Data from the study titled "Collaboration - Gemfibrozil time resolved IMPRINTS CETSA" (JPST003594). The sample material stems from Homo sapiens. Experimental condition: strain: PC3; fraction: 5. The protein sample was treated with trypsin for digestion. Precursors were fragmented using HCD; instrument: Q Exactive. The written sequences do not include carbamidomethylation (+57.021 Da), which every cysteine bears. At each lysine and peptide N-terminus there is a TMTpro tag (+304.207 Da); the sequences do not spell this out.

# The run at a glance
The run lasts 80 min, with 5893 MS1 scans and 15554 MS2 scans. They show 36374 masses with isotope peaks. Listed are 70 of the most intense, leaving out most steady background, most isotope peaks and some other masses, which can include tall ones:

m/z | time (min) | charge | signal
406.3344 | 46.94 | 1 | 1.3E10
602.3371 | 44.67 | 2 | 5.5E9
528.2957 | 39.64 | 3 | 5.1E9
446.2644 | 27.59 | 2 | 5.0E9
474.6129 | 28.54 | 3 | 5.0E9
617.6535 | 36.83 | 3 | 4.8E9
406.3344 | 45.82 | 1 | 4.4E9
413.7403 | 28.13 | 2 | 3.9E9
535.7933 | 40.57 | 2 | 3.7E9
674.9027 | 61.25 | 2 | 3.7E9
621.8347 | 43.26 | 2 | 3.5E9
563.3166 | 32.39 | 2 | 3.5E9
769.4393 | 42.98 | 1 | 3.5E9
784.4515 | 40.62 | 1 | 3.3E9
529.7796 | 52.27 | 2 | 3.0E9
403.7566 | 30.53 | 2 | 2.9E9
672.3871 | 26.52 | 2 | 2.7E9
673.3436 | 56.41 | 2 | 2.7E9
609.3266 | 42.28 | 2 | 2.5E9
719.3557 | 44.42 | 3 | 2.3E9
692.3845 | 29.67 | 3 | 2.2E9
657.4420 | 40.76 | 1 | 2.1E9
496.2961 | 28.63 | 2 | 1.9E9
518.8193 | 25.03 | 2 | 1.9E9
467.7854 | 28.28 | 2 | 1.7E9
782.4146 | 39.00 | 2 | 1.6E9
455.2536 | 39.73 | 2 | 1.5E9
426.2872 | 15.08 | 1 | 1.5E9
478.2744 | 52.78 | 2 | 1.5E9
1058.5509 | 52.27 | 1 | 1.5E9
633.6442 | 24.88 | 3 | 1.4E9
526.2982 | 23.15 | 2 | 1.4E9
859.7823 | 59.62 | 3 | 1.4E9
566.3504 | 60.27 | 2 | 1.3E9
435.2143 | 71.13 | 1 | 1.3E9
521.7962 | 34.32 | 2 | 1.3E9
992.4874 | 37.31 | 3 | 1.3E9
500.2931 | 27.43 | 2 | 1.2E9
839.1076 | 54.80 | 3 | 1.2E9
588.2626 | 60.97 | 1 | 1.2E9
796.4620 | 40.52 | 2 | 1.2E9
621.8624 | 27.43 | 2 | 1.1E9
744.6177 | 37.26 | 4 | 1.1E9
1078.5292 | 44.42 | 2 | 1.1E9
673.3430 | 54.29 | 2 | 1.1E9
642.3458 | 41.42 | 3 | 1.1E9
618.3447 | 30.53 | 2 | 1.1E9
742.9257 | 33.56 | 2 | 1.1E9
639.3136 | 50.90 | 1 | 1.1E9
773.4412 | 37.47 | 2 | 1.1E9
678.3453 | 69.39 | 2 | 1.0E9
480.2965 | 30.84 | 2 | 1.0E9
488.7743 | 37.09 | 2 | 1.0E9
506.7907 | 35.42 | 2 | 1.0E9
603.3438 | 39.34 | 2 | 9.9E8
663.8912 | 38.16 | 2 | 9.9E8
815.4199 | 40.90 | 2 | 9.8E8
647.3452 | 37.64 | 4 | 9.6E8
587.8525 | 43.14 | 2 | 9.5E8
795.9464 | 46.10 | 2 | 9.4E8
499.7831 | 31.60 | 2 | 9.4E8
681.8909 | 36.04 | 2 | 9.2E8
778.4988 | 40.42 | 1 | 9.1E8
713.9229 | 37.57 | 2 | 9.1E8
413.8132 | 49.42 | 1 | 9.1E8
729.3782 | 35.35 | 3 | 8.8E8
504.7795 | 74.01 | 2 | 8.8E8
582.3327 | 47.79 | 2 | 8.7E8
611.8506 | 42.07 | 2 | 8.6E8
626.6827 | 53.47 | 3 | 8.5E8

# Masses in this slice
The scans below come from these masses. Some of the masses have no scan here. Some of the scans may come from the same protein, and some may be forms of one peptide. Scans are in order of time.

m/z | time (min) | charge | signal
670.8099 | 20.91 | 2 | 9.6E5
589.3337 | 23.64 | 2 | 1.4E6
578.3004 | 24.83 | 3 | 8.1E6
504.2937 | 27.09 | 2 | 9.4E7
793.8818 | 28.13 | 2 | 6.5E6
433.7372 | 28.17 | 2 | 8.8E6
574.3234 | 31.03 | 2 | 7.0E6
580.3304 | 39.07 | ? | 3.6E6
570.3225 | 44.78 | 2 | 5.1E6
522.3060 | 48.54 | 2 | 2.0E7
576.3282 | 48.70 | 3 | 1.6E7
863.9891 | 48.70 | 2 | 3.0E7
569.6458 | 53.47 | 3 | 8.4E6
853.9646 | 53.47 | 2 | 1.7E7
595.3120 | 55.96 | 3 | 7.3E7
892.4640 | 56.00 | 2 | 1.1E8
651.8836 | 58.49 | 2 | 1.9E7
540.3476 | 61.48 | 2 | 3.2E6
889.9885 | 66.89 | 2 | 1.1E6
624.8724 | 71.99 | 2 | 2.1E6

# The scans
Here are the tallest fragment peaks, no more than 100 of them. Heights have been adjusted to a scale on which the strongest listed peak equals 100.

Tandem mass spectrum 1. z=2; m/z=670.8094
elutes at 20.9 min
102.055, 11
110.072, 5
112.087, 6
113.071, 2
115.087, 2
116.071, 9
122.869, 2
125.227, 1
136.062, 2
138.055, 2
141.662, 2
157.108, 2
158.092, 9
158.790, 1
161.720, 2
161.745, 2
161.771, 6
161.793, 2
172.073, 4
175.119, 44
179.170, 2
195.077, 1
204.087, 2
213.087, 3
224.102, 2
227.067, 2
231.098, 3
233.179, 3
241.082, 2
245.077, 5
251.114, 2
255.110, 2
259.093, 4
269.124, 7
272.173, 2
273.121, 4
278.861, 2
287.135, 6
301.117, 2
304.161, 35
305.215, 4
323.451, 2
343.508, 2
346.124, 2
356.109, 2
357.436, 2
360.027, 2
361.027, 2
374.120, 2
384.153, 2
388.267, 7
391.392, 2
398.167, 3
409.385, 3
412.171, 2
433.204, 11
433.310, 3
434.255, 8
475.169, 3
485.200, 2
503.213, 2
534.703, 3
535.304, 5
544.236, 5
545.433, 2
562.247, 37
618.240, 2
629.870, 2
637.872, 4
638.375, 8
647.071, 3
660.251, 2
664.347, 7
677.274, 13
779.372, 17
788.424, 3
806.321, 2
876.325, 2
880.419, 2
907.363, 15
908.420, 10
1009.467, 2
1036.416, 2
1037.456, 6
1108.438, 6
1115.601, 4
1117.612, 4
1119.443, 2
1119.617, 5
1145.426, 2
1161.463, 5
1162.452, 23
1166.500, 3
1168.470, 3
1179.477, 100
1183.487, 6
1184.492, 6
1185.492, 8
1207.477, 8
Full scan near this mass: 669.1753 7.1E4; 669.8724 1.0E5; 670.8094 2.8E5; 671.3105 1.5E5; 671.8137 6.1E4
Proposed sequence: ETEDEEER
Match probability: 0.99
Protein: Translational activator of cytochrome c oxidase 1 (TACO1, Q9BSH4)
Peaks accounted for: y1 (175.119); y2 (304.161); y3 (433.204); y4 (562.247); y5 (677.274); y6 (806.321); y7 (907.363); b1 (434.255); b2 (535.304); b3 (664.347); b4 (779.372); b5 (908.420); b6 (1037.456); b7 (1166.500); y1-H2O (157.108); y1-NH3 (158.092); y2-NH3 (287.135); y4-H2O (544.236); y5-NH3 (660.251); a5 (880.419); a6 (1009.467); int(TED) (346.124); int(EDE-H2O) (356.109); int(EDE) (374.120); int(TEDE) (475.169); immonium E (102.055); immonium R-NH3 (112.087); tag ion (305.215)

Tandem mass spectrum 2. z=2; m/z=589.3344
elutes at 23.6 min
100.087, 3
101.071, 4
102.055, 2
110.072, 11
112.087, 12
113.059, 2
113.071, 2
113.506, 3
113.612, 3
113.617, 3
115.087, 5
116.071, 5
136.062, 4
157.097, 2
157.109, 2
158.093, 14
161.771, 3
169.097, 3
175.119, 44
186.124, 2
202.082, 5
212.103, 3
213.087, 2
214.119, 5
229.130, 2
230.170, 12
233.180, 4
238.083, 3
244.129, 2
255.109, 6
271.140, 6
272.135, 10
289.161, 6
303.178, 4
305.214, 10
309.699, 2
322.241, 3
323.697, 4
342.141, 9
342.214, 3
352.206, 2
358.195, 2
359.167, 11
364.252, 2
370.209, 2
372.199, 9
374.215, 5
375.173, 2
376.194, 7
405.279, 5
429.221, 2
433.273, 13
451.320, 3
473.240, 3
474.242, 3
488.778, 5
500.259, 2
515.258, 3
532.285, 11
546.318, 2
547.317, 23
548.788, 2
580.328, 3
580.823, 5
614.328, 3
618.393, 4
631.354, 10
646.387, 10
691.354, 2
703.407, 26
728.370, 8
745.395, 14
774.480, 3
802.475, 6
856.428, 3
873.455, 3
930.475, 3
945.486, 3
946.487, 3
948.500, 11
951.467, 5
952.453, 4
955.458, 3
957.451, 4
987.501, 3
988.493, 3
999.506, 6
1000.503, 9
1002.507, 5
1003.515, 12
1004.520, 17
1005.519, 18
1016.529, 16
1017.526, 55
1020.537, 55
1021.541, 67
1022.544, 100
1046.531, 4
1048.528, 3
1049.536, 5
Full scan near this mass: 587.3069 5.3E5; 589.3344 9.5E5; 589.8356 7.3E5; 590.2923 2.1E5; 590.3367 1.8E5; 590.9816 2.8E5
Proposed sequence: QNVGVSNR
Match probability: 0.99
Protein: Coiled-coil domain-containing protein 174 (CCDC174, Q6PII3)
Peaks accounted for: y1 (175.119); y2 (289.161); y3 (376.194); y5 (532.285); y6 (631.354); y7 (745.395); b1 (433.273); b2 (547.317); b3 (646.387); b4 (703.407); b5 (802.475); y1-H2O (157.109); y1-NH3 (158.093); y2-NH3 (272.135); y3-NH3 (359.167); y4-H2O²⁺ (229.130); y5-NH3 (515.258); y6-NH3 (614.328); y7-NH3 (728.370); a1 (405.279); a3 (618.393); a5 (774.480); precursor-H2O²⁺ (580.328); precursor-NH3²⁺ (580.823); int(GVS) (244.129); int(NVG) (271.140); int(NVGV) (370.209); immonium Q (101.071); immonium R-NH3 (112.087); tag ion (305.214)

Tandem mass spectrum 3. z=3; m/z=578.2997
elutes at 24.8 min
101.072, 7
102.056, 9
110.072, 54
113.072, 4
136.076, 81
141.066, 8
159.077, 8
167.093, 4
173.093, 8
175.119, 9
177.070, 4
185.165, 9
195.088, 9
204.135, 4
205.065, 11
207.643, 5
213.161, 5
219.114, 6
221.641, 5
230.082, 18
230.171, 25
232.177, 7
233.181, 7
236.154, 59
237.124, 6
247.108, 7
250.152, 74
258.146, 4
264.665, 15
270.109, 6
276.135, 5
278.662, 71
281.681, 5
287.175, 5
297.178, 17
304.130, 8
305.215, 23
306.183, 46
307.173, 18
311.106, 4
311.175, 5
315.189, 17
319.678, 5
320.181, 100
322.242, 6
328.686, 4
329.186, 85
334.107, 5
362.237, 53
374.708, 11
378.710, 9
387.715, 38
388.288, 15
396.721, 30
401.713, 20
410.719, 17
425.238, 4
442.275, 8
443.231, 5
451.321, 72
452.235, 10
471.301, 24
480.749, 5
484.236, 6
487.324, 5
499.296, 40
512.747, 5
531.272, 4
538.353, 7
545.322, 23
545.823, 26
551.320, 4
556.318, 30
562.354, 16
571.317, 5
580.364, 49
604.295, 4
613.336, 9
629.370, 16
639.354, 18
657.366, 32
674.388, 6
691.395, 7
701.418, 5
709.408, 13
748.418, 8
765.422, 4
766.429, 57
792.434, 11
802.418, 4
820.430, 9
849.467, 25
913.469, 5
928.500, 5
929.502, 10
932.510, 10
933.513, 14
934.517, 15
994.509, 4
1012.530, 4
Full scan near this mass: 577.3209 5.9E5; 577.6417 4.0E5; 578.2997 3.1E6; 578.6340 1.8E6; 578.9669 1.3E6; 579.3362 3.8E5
Proposed sequence: GHGTYM[+15.9949]GEEK
Match probability: 0.99
Protein: Exosome complex component RRP4 (EXOSC2, Q13868)
Peaks accounted for: y1 (451.321); y2 (580.364); y3 (709.408); y4 (766.429); y5 (913.469); b1 (362.237); b2 (499.296); b2²⁺ (250.152); b3 (556.318); b3²⁺ (278.662); b4 (657.366); b4²⁺ (329.186); b5 (820.430); b5²⁺ (410.719); b6²⁺ (484.236); b7²⁺ (512.747); y2-H2O (562.354); y2-H2O²⁺ (281.681); y3-H2O (691.395); y4-H2O (748.418); y4-H2O²⁺ (374.708); y5-CH4SO (849.467); y6-CH4SO (1012.530); b4-H2O (639.354); b4-H2O²⁺ (320.181); b5-H2O (802.418); b5-H2O²⁺ (401.713); a2 (471.301); a4 (629.370); a5 (792.434); int(GT-H2O) (141.066); int(GT) (159.077); int(HG-CO) (167.093); int(M[+15.9949]G-CO) (177.070); int(HG) (195.088); int(M[+15.9949]G) (205.065); int(YM[+15.9949]) (311.106); int(M[+15.9949]GE) (334.107); immonium E (102.056); immonium H (110.072); immonium Y (136.076); tag ion (305.215)

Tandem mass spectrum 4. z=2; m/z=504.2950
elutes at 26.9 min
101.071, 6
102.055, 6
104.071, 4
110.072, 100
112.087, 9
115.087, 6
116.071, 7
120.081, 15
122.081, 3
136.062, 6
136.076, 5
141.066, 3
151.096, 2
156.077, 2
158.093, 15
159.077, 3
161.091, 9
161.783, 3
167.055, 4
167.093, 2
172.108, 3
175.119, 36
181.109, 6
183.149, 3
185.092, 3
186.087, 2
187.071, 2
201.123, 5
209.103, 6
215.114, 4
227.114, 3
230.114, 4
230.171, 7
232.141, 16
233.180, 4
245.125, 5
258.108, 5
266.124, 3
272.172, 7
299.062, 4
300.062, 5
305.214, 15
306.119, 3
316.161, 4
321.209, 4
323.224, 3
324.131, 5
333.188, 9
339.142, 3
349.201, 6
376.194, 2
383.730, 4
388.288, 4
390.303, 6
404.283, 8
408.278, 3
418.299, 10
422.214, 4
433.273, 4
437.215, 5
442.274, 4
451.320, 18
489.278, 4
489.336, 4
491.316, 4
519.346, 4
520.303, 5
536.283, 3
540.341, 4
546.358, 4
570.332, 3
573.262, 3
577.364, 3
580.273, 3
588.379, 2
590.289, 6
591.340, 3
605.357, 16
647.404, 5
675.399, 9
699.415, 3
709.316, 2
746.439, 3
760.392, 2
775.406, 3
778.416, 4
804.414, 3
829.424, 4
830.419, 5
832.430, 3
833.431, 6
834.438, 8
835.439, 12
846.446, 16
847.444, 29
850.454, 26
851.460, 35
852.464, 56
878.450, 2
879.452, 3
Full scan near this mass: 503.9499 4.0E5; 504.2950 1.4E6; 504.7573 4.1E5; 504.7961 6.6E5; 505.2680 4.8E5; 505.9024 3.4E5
Proposed sequence: IAGEASR
Match probability: 0.75
Runners-up: another sequence or form [0.25]
Protein: Histone H2B type 1-D (H2BC5, P58876) (or a close relative), if the peptide is right
Peaks accounted for: y1 (175.119); y3 (333.188); y6 (590.289); b1 (418.299); b2 (489.336); b3 (546.358); b4 (675.399); b5 (746.439); y1-NH3 (158.093); y2-NH3 (245.125); y3-NH3 (316.161); y6-NH3 (573.262); a1 (390.303); a4 (647.404); immonium E (102.055); immonium R-NH3 (112.087); tag ion (305.214)

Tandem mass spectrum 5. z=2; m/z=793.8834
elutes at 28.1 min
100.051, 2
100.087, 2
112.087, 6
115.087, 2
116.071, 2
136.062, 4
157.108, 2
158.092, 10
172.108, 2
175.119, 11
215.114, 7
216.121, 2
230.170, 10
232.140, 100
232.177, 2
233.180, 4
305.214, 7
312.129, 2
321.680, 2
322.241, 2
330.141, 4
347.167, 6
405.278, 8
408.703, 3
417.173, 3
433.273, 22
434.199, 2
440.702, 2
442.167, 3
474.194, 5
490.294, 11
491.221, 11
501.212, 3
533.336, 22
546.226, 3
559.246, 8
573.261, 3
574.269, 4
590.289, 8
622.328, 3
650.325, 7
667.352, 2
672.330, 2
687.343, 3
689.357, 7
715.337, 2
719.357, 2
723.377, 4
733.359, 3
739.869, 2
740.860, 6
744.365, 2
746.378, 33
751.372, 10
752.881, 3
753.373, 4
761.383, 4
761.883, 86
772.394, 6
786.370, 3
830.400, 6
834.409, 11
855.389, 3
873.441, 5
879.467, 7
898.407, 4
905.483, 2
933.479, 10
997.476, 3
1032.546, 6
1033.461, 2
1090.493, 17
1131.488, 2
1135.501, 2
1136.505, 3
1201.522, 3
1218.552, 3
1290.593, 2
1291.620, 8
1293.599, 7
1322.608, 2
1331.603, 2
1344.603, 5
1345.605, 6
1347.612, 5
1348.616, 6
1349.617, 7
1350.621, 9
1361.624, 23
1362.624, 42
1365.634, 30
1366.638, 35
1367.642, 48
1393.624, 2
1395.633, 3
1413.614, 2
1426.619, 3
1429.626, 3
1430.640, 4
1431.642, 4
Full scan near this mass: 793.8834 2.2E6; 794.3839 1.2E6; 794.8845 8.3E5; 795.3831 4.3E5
Proposed sequence: QGCTM[+15.9949]VVGSDGR
Match probability: 0.99
Protein: Phosphoglucomutase-like protein 5 (PGM5, Q15124)
Peaks accounted for: y1 (175.119); y2 (232.140); y3 (347.167); y4 (434.199); y5 (491.221); y6 (590.289); y7 (689.357); b1 (433.273); b2 (490.294); b3 (650.325); b4 (751.372); b5 (898.407); b6 (997.476); y1-H2O (157.108); y1-NH3 (158.092); y2-NH3 (215.114); y3-NH3 (330.141); y4-NH3 (417.173); y5-NH3 (474.194); y6-NH3 (573.261); y7-NH3 (672.330); y8-CH4SO (772.394); y9-CH4SO (873.441); y11-CH4SO (1090.493); b4-H2O (733.359); b5-CH4SO (834.409); b6-CH4SO (933.479); b7-CH4SO (1032.546); b10-CH4SO (1291.620); a1 (405.278); a3 (622.328); a4 (723.377); precursor-CH4SO²⁺ (761.883); immonium R-NH3 (112.087); tag ion (305.214)

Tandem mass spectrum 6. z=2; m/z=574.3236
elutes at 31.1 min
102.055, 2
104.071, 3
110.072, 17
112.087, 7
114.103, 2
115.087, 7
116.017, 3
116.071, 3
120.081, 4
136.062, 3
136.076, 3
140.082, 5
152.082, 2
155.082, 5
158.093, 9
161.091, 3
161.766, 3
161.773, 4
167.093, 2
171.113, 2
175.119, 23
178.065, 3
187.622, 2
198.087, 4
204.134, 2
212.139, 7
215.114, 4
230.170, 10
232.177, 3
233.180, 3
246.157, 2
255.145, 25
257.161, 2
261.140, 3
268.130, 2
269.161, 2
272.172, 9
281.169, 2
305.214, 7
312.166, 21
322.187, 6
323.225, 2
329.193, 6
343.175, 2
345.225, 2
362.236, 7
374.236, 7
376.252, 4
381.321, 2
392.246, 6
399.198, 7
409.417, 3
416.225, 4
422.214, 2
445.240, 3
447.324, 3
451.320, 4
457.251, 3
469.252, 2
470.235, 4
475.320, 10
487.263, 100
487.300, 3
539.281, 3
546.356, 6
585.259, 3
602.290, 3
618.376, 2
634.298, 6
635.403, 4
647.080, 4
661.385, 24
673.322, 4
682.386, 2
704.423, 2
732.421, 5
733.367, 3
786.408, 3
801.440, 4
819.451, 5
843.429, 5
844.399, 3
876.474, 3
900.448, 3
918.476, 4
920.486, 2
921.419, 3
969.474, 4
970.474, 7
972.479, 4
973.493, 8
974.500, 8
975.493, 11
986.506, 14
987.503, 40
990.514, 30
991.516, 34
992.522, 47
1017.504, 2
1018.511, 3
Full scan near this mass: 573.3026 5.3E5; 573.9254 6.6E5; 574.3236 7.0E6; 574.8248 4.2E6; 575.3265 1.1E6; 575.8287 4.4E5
Proposed sequence: GLADASGPR
Match probability: 0.99
Protein: Solute carrier family 26 member 6 (SLC26A6, Q9BXS9)
Peaks accounted for: y1 (175.119); y2 (272.172); y3 (329.193); y4 (416.225); y5 (487.263); y6 (602.290); y7 (673.322); y8 (786.408); b1 (362.236); b2 (475.320); b3 (546.356); b4 (661.385); b5 (732.421); b6 (819.451); b7 (876.474); y1-NH3 (158.093); y2-NH3 (255.145); y3-NH3 (312.166); y4-NH3 (399.198); y5-H2O (469.252); y5-NH3 (470.235); y6-NH3 (585.259); b6-H2O (801.440); a2 (447.324); a5 (704.423); immonium R-NH3 (112.087); tag ion (305.214)

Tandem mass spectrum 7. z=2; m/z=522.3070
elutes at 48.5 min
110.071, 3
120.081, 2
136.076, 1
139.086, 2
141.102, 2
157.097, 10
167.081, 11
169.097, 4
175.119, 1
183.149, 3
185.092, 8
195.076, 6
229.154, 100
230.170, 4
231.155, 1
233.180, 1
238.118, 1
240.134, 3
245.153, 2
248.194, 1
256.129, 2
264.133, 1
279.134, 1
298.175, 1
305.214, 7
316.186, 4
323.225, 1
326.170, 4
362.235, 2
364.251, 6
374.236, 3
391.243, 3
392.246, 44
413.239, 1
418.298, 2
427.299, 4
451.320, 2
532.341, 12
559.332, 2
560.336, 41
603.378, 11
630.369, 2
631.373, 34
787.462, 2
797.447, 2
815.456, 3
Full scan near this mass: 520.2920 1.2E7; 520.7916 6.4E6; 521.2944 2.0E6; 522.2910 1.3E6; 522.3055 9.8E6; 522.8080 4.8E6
Proposed sequence: SPAAPSPL
Match probability: 0.98
Protein: SLAIN motif-containing protein 2 (SLAIN2, Q9P270)
Peaks accounted for: y2 (229.154); y3 (316.186); y4 (413.239); b1 (392.246); b3 (560.336); b4 (631.373); b6 (815.456); y3-H2O (298.175); b6-H2O (797.447); a1 (364.251); a3 (532.341); a4 (603.378); a6 (787.462); int(PA-CO) (141.102); int(PS-CO) (157.097); int(PS-H2O) (167.081); int(PA) (169.097); int(PS) (185.092); int(APS-H2O) (238.118); int(PAA) (240.134); int(APS) (256.129); tag ion (305.214)

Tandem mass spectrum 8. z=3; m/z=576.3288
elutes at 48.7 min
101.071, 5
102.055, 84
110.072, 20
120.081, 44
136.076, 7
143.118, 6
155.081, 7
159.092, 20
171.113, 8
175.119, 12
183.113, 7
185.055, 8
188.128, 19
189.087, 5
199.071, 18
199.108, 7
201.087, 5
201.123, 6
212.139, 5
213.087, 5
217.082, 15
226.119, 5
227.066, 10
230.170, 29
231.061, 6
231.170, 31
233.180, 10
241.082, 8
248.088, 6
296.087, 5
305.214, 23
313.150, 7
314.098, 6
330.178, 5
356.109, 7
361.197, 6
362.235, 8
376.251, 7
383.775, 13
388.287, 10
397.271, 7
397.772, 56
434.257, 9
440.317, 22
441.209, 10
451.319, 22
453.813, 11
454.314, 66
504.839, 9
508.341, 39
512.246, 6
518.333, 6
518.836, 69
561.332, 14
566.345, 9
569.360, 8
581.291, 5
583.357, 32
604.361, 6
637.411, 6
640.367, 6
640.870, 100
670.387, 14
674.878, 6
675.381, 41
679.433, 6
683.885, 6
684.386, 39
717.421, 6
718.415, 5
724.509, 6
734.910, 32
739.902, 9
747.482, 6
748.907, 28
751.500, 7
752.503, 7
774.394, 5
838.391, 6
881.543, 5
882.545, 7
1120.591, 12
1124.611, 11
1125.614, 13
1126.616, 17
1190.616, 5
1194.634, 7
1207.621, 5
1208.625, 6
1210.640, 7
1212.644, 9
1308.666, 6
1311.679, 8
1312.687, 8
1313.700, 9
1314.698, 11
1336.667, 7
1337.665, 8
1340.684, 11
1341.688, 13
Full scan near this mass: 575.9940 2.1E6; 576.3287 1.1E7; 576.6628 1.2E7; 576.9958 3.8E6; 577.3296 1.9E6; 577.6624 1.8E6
Proposed sequence: GKIEEDSEVL
Match probability: 0.99
Protein: Protein CutA (CUTA, O60888)
Peaks accounted for: y2 (231.170); b1 (362.235); b2²⁺ (397.772); b3²⁺ (454.314); b4²⁺ (518.836); b5²⁺ (583.357); b6²⁺ (640.870); b7²⁺ (684.386); b8²⁺ (748.907); b7-H2O²⁺ (675.381); b8-H2O²⁺ (739.902); immonium E (102.055); tag ion (305.214)

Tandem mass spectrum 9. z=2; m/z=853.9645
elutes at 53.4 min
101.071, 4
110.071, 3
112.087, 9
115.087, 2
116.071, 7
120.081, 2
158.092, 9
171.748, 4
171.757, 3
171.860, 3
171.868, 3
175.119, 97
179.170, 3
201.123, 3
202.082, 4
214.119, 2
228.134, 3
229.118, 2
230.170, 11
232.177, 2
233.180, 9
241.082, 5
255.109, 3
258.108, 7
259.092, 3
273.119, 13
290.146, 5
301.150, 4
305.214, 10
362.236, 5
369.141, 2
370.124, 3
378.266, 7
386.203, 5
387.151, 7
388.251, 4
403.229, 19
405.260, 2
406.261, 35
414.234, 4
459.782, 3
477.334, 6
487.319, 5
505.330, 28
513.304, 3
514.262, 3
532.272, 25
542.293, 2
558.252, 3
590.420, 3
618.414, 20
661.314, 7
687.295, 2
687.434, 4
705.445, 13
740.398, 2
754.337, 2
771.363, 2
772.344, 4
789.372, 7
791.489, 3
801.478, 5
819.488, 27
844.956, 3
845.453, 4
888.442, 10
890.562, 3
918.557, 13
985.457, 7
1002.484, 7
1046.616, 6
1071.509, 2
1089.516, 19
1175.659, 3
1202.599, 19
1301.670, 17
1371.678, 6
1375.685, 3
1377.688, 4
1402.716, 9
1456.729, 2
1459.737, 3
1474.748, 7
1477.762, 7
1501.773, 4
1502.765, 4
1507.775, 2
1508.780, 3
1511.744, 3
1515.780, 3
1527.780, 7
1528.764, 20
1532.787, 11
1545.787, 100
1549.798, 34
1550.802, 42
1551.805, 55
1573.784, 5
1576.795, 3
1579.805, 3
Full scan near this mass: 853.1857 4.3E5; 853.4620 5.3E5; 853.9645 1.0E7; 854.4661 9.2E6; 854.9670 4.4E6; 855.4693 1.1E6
Proposed sequence: TVLSNVQEELDR
Match probability: 0.99
Protein: Cytoplasmic dynein 1 light intermediate chain 2 (DYNC1LI2, O43237)
Peaks accounted for: y1 (175.119); y2 (290.146); y3 (403.229); y4 (532.272); y5 (661.314); y6 (789.372); y7 (888.442); y8 (1002.484); y9 (1089.516); y10 (1202.599); y11 (1301.670); b1 (406.261); b2 (505.330); b3 (618.414); b4 (705.445); b5 (819.488); b6 (918.557); b7 (1046.616); b8 (1175.659); y1-NH3 (158.092); y2-NH3 (273.119); y3-NH3 (386.203); y4-H2O (514.262); y6-H2O (771.363); y6-NH3 (772.344); y8-NH3 (985.457); y9-H2O (1071.509); b2-H2O (487.319); b4-H2O (687.434); b5-H2O (801.478); b11-NH3 (1515.780); a1 (378.266); a2 (477.334); a3 (590.420); a5 (791.489); a6 (890.562); precursor-H2O²⁺ (844.956); precursor-NH3²⁺ (845.453); int(LS) (201.123); int(SN) (202.082); int(NV) (214.119); int(VQ) (228.134); int(LD) (229.118); int(EE-H2O) (241.082); int(QE) (258.108); int(EE) (259.092); int(SNV) (301.150); int(QEE-H2O) (369.141); int(QEE) (387.151); int(VLSN) (414.234); immonium Q (101.071); immonium R-NH3 (112.087); tag ion (305.214)

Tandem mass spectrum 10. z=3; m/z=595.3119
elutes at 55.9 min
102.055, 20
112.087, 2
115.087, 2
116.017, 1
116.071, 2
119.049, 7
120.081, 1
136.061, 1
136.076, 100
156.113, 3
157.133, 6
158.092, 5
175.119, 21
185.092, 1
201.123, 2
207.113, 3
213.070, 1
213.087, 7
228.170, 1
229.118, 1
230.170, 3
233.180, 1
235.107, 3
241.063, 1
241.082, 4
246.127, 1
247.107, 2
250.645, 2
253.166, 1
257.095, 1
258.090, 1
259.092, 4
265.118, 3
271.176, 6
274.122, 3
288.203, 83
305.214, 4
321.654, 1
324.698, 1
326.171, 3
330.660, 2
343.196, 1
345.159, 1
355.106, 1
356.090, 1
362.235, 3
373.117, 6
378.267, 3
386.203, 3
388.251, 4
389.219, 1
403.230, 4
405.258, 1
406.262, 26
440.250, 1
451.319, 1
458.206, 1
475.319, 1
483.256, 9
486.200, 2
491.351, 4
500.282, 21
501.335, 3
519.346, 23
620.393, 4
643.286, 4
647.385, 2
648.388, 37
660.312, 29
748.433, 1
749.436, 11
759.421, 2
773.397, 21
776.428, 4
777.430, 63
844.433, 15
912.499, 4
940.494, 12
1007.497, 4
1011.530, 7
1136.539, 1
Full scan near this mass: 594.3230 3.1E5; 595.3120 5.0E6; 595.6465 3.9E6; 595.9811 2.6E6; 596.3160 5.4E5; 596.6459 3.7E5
Proposed sequence: TIEEYAICPDLR
Match probability: 0.99
Protein: Phosphoglucomutase-like protein 5 (PGM5, Q15124)
Peaks accounted for: y1 (175.119); y2 (288.203); y3 (403.230); y4 (500.282); y4²⁺ (250.645); y5 (660.312); y5²⁺ (330.660); y6 (773.397); y7 (844.433); y8 (1007.497); y9 (1136.539); b1 (406.262); b2 (519.346); b3 (648.388); b4 (777.430); b5 (940.494); b6 (1011.530); y1-NH3 (158.092); y2-NH3 (271.176); y3-NH3 (386.203); y4-NH3 (483.256); y5-NH3 (643.286); y5-H2O²⁺ (321.654); b2-H2O (501.335); b4-H2O (759.421); a1 (378.267); a2 (491.351); a3 (620.393); a4 (749.436); a5 (912.499); int(PD-CO) (185.092); int(DL-CO) (201.123); int(YA-CO) (207.113); int(PD) (213.087); int(DL) (229.118); int(YA) (235.107); int(EE-H2O) (241.082); int(IC-CO) (246.127); int(CP) (258.090); int(EE) (259.092); int(IC) (274.122); int(PDL) (326.171); int(AIC) (345.159); int(CPD) (373.117); int(ICPD) (486.200); immonium E (102.055); immonium R-NH3 (112.087); immonium Y (136.076); tag ion (305.214)

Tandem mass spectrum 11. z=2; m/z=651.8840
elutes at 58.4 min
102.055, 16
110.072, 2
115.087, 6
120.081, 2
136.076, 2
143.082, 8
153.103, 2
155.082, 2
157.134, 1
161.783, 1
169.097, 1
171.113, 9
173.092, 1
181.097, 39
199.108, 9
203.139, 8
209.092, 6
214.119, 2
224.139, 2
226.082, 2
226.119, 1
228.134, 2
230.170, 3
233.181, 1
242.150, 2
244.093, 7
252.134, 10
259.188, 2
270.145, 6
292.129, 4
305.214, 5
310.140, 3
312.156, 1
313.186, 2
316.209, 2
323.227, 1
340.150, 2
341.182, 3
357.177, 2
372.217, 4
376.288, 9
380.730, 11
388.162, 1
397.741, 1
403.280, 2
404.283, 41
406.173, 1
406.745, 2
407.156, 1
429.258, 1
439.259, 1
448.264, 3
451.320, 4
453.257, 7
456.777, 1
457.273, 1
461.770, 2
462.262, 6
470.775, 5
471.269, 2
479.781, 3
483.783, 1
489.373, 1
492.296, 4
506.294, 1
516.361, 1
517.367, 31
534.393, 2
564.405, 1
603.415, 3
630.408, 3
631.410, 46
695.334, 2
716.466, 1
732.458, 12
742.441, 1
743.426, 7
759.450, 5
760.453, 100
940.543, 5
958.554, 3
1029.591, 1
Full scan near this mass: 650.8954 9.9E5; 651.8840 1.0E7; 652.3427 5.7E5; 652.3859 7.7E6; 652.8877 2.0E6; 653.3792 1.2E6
Proposed sequence: VINEPTAAAL
Match probability: 0.99
Protein: Stress-70 protein, mitochondrial (HSPA9, P38646)
Peaks accounted for: y2 (203.139); b1 (404.283); b2 (517.367); b3 (631.410); b4 (760.453); b6 (958.554); b7 (1029.591); b4-H2O (742.441); b4-NH3 (743.426); b6-H2O (940.543); a1 (376.288); a2 (489.373); a3 (603.415); a4 (732.458); int(AA-CO) (115.087); int(AA) (143.082); int(TA-H2O) (155.082); int(PT-CO) (171.113); int(TA) (173.092); int(PT-H2O) (181.097); int(PT) (199.108); int(AAA) (214.119); int(NE-H2O) (226.082); int(IN) (228.134); int(NE) (244.093); int(PTA-H2O) (252.134); int(PTA) (270.145); int(PTAA) (341.182); int(INE) (357.177); immonium E (102.055); tag ion (305.214)

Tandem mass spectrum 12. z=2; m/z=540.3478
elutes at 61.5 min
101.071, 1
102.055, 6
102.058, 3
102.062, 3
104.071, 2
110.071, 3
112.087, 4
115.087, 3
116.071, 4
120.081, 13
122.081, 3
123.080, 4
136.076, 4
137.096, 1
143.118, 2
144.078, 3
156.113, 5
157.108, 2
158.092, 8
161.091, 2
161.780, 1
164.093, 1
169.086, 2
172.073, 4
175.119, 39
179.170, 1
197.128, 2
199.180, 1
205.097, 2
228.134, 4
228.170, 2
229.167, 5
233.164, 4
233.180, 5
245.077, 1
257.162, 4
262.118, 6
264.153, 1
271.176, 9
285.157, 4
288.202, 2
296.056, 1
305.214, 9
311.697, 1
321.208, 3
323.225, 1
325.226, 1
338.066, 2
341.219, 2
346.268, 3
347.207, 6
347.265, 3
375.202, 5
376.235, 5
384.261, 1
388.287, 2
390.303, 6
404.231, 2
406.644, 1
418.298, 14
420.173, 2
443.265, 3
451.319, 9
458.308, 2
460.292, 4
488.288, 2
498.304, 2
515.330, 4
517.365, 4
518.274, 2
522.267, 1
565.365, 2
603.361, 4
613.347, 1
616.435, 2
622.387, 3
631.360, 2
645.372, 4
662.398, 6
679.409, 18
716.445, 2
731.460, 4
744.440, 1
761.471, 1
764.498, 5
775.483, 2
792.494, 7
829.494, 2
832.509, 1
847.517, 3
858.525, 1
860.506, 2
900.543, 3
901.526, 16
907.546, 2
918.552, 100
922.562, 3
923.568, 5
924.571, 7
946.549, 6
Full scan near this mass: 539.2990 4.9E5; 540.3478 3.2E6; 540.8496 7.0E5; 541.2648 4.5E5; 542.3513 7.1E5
Proposed sequence: LFGGLLR
Match probability: 0.98
Protein: Cartilage-associated protein (CRTAP, O75718)
Peaks accounted for: y1 (175.119); y2 (288.202); y4 (458.308); y5 (515.330); y6 (662.398); b1 (418.298); b2 (565.365); b3 (622.387); b4 (679.409); b5 (792.494); y1-H2O (157.108); y1-NH3 (158.092); y2-NH3 (271.176); y3-NH3 (384.261); y5-NH3 (498.304); y6-NH3 (645.372); a1 (390.303); a5 (764.498); int(GGL) (228.134); int(FGG) (262.118); int(GGLL) (341.219); int(FGGL) (375.202); immonium R-NH3 (112.087); immonium F (120.081); tag ion (305.214)

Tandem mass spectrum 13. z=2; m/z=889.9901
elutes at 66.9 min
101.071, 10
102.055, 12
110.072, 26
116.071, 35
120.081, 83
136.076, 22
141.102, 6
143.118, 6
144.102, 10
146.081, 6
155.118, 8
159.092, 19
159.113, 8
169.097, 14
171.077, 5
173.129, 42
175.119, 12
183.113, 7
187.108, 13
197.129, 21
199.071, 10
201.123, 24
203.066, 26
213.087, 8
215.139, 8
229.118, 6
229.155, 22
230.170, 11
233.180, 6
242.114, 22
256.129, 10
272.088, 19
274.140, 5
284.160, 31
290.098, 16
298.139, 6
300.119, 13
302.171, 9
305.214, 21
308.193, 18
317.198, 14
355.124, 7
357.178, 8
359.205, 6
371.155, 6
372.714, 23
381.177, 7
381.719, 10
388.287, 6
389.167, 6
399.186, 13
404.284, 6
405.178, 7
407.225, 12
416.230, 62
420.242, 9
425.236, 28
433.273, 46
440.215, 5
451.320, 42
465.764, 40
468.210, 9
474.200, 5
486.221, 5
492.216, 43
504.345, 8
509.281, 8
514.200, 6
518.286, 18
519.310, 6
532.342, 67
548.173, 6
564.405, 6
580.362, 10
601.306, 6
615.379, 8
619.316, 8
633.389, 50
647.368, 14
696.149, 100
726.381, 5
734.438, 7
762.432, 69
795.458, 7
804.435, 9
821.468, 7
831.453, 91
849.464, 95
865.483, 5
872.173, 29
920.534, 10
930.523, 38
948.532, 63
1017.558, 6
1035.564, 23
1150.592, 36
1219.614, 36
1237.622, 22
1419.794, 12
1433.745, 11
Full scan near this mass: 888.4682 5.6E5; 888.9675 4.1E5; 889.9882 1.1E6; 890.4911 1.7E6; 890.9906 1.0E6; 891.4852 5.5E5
Proposed sequence: QVTESVSDSITVLP
Match probability: 0.99
Protein: Protein CutA (CUTA, O60888)
Peaks accounted for: y1 (116.071); y2 (229.155); y8 (831.453); y9 (930.523); b1 (433.273); b2 (532.342); b3 (633.389); b4 (762.432); b5 (849.464); b6 (948.532); b7 (1035.564); b8 (1150.592); b9 (1237.622); b3-H2O (615.379); b9-H2O (1219.614); b11-H2O (1433.745); a2 (504.345); a4 (734.438); a5 (821.468); a6 (920.534); int(SVS-H2O) (256.129); int(SDS-H2O) (272.088); int(SVS) (274.140); int(SIT-H2O) (284.160); int(SDS) (290.098); int(SIT) (302.171); int(SVSD) (389.167); immonium Q (101.071); immonium E (102.055); tag ion (305.214)

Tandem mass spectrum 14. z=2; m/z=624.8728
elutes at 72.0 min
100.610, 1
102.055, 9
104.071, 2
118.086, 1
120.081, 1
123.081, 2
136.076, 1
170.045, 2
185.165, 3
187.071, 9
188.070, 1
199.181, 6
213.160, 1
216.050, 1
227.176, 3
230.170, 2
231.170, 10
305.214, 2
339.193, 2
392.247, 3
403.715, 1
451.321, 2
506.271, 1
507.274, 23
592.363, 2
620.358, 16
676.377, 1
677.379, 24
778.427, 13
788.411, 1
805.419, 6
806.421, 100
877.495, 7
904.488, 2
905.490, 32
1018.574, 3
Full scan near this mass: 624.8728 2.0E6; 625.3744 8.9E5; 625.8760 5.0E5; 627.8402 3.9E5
Proposed sequence: SDIGEVILV
Match probability: 0.99
Protein: Stress-70 protein, mitochondrial (HSPA9, P38646)
Peaks accounted for: y1 (118.086); y2 (231.170); b1 (392.247); b2 (507.274); b3 (620.358); b4 (677.379); b5 (806.421); b6 (905.490); b7 (1018.574); y2-H2O (213.160); b5-H2O (788.411); a3 (592.363); a5 (778.427); a6 (877.495); int(GE) (187.071); int(IL-CO) (199.181); int(IL) (227.176); immonium E (102.055); tag ion (305.214)

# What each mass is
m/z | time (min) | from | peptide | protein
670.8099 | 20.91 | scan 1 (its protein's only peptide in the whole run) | ETEDEEER | TACO1 (rests on one peptide)
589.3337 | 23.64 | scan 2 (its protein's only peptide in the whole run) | QNVGVSNR | CCDC174 (rests on one peptide)
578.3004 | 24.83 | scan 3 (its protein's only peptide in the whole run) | GHGTYM[+15.9949]GEEK | EXOSC2 (rests on one peptide)
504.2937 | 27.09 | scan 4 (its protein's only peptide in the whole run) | IAGEASR (uncertain) | H2BC5 (or a close relative), if the peptide is right (rests on one peptide)
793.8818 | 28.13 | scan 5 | QGCTM[+15.9949]VVGSDGR | PGM5
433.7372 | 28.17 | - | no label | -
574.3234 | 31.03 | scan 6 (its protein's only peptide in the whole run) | GLADASGPR | SLC26A6 (rests on one peptide)
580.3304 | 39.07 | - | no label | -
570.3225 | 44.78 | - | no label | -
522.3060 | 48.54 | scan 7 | SPAAPSPL | SLAIN2
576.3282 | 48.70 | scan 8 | GKIEEDSEVL | CUTA
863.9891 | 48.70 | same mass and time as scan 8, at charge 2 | GKIEEDSEVL | CUTA
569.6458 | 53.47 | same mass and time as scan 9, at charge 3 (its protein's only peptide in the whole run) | TVLSNVQEELDR | DYNC1LI2 (rests on one peptide)
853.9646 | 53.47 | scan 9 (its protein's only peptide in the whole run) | TVLSNVQEELDR | DYNC1LI2 (rests on one peptide)
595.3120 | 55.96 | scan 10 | TIEEYAICPDLR | PGM5
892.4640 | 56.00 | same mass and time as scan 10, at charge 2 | TIEEYAICPDLR | PGM5
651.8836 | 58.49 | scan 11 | VINEPTAAAL | HSPA9
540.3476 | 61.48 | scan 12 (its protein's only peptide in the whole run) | LFGGLLR | CRTAP (rests on one peptide)
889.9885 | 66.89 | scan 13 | QVTESVSDSITVLP | CUTA
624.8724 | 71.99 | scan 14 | SDIGEVILV | HSPA9

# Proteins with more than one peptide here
- Scans 5 and 10: 2 peptides of Phosphoglucomutase-like protein 5 (PGM5, Q15124). These scans cover residues 58-69 and 158-169 of its 567 residues.
- Scans 8 and 13: 2 peptides of Protein CutA (CUTA, O60888). These scans cover residues 111-120 and 166-179 of its 179 residues.
- Scans 11 and 14: 2 peptides of Stress-70 protein, mitochondrial (HSPA9, P38646). These scans cover residues 219-228 and 378-386 of its 679 residues.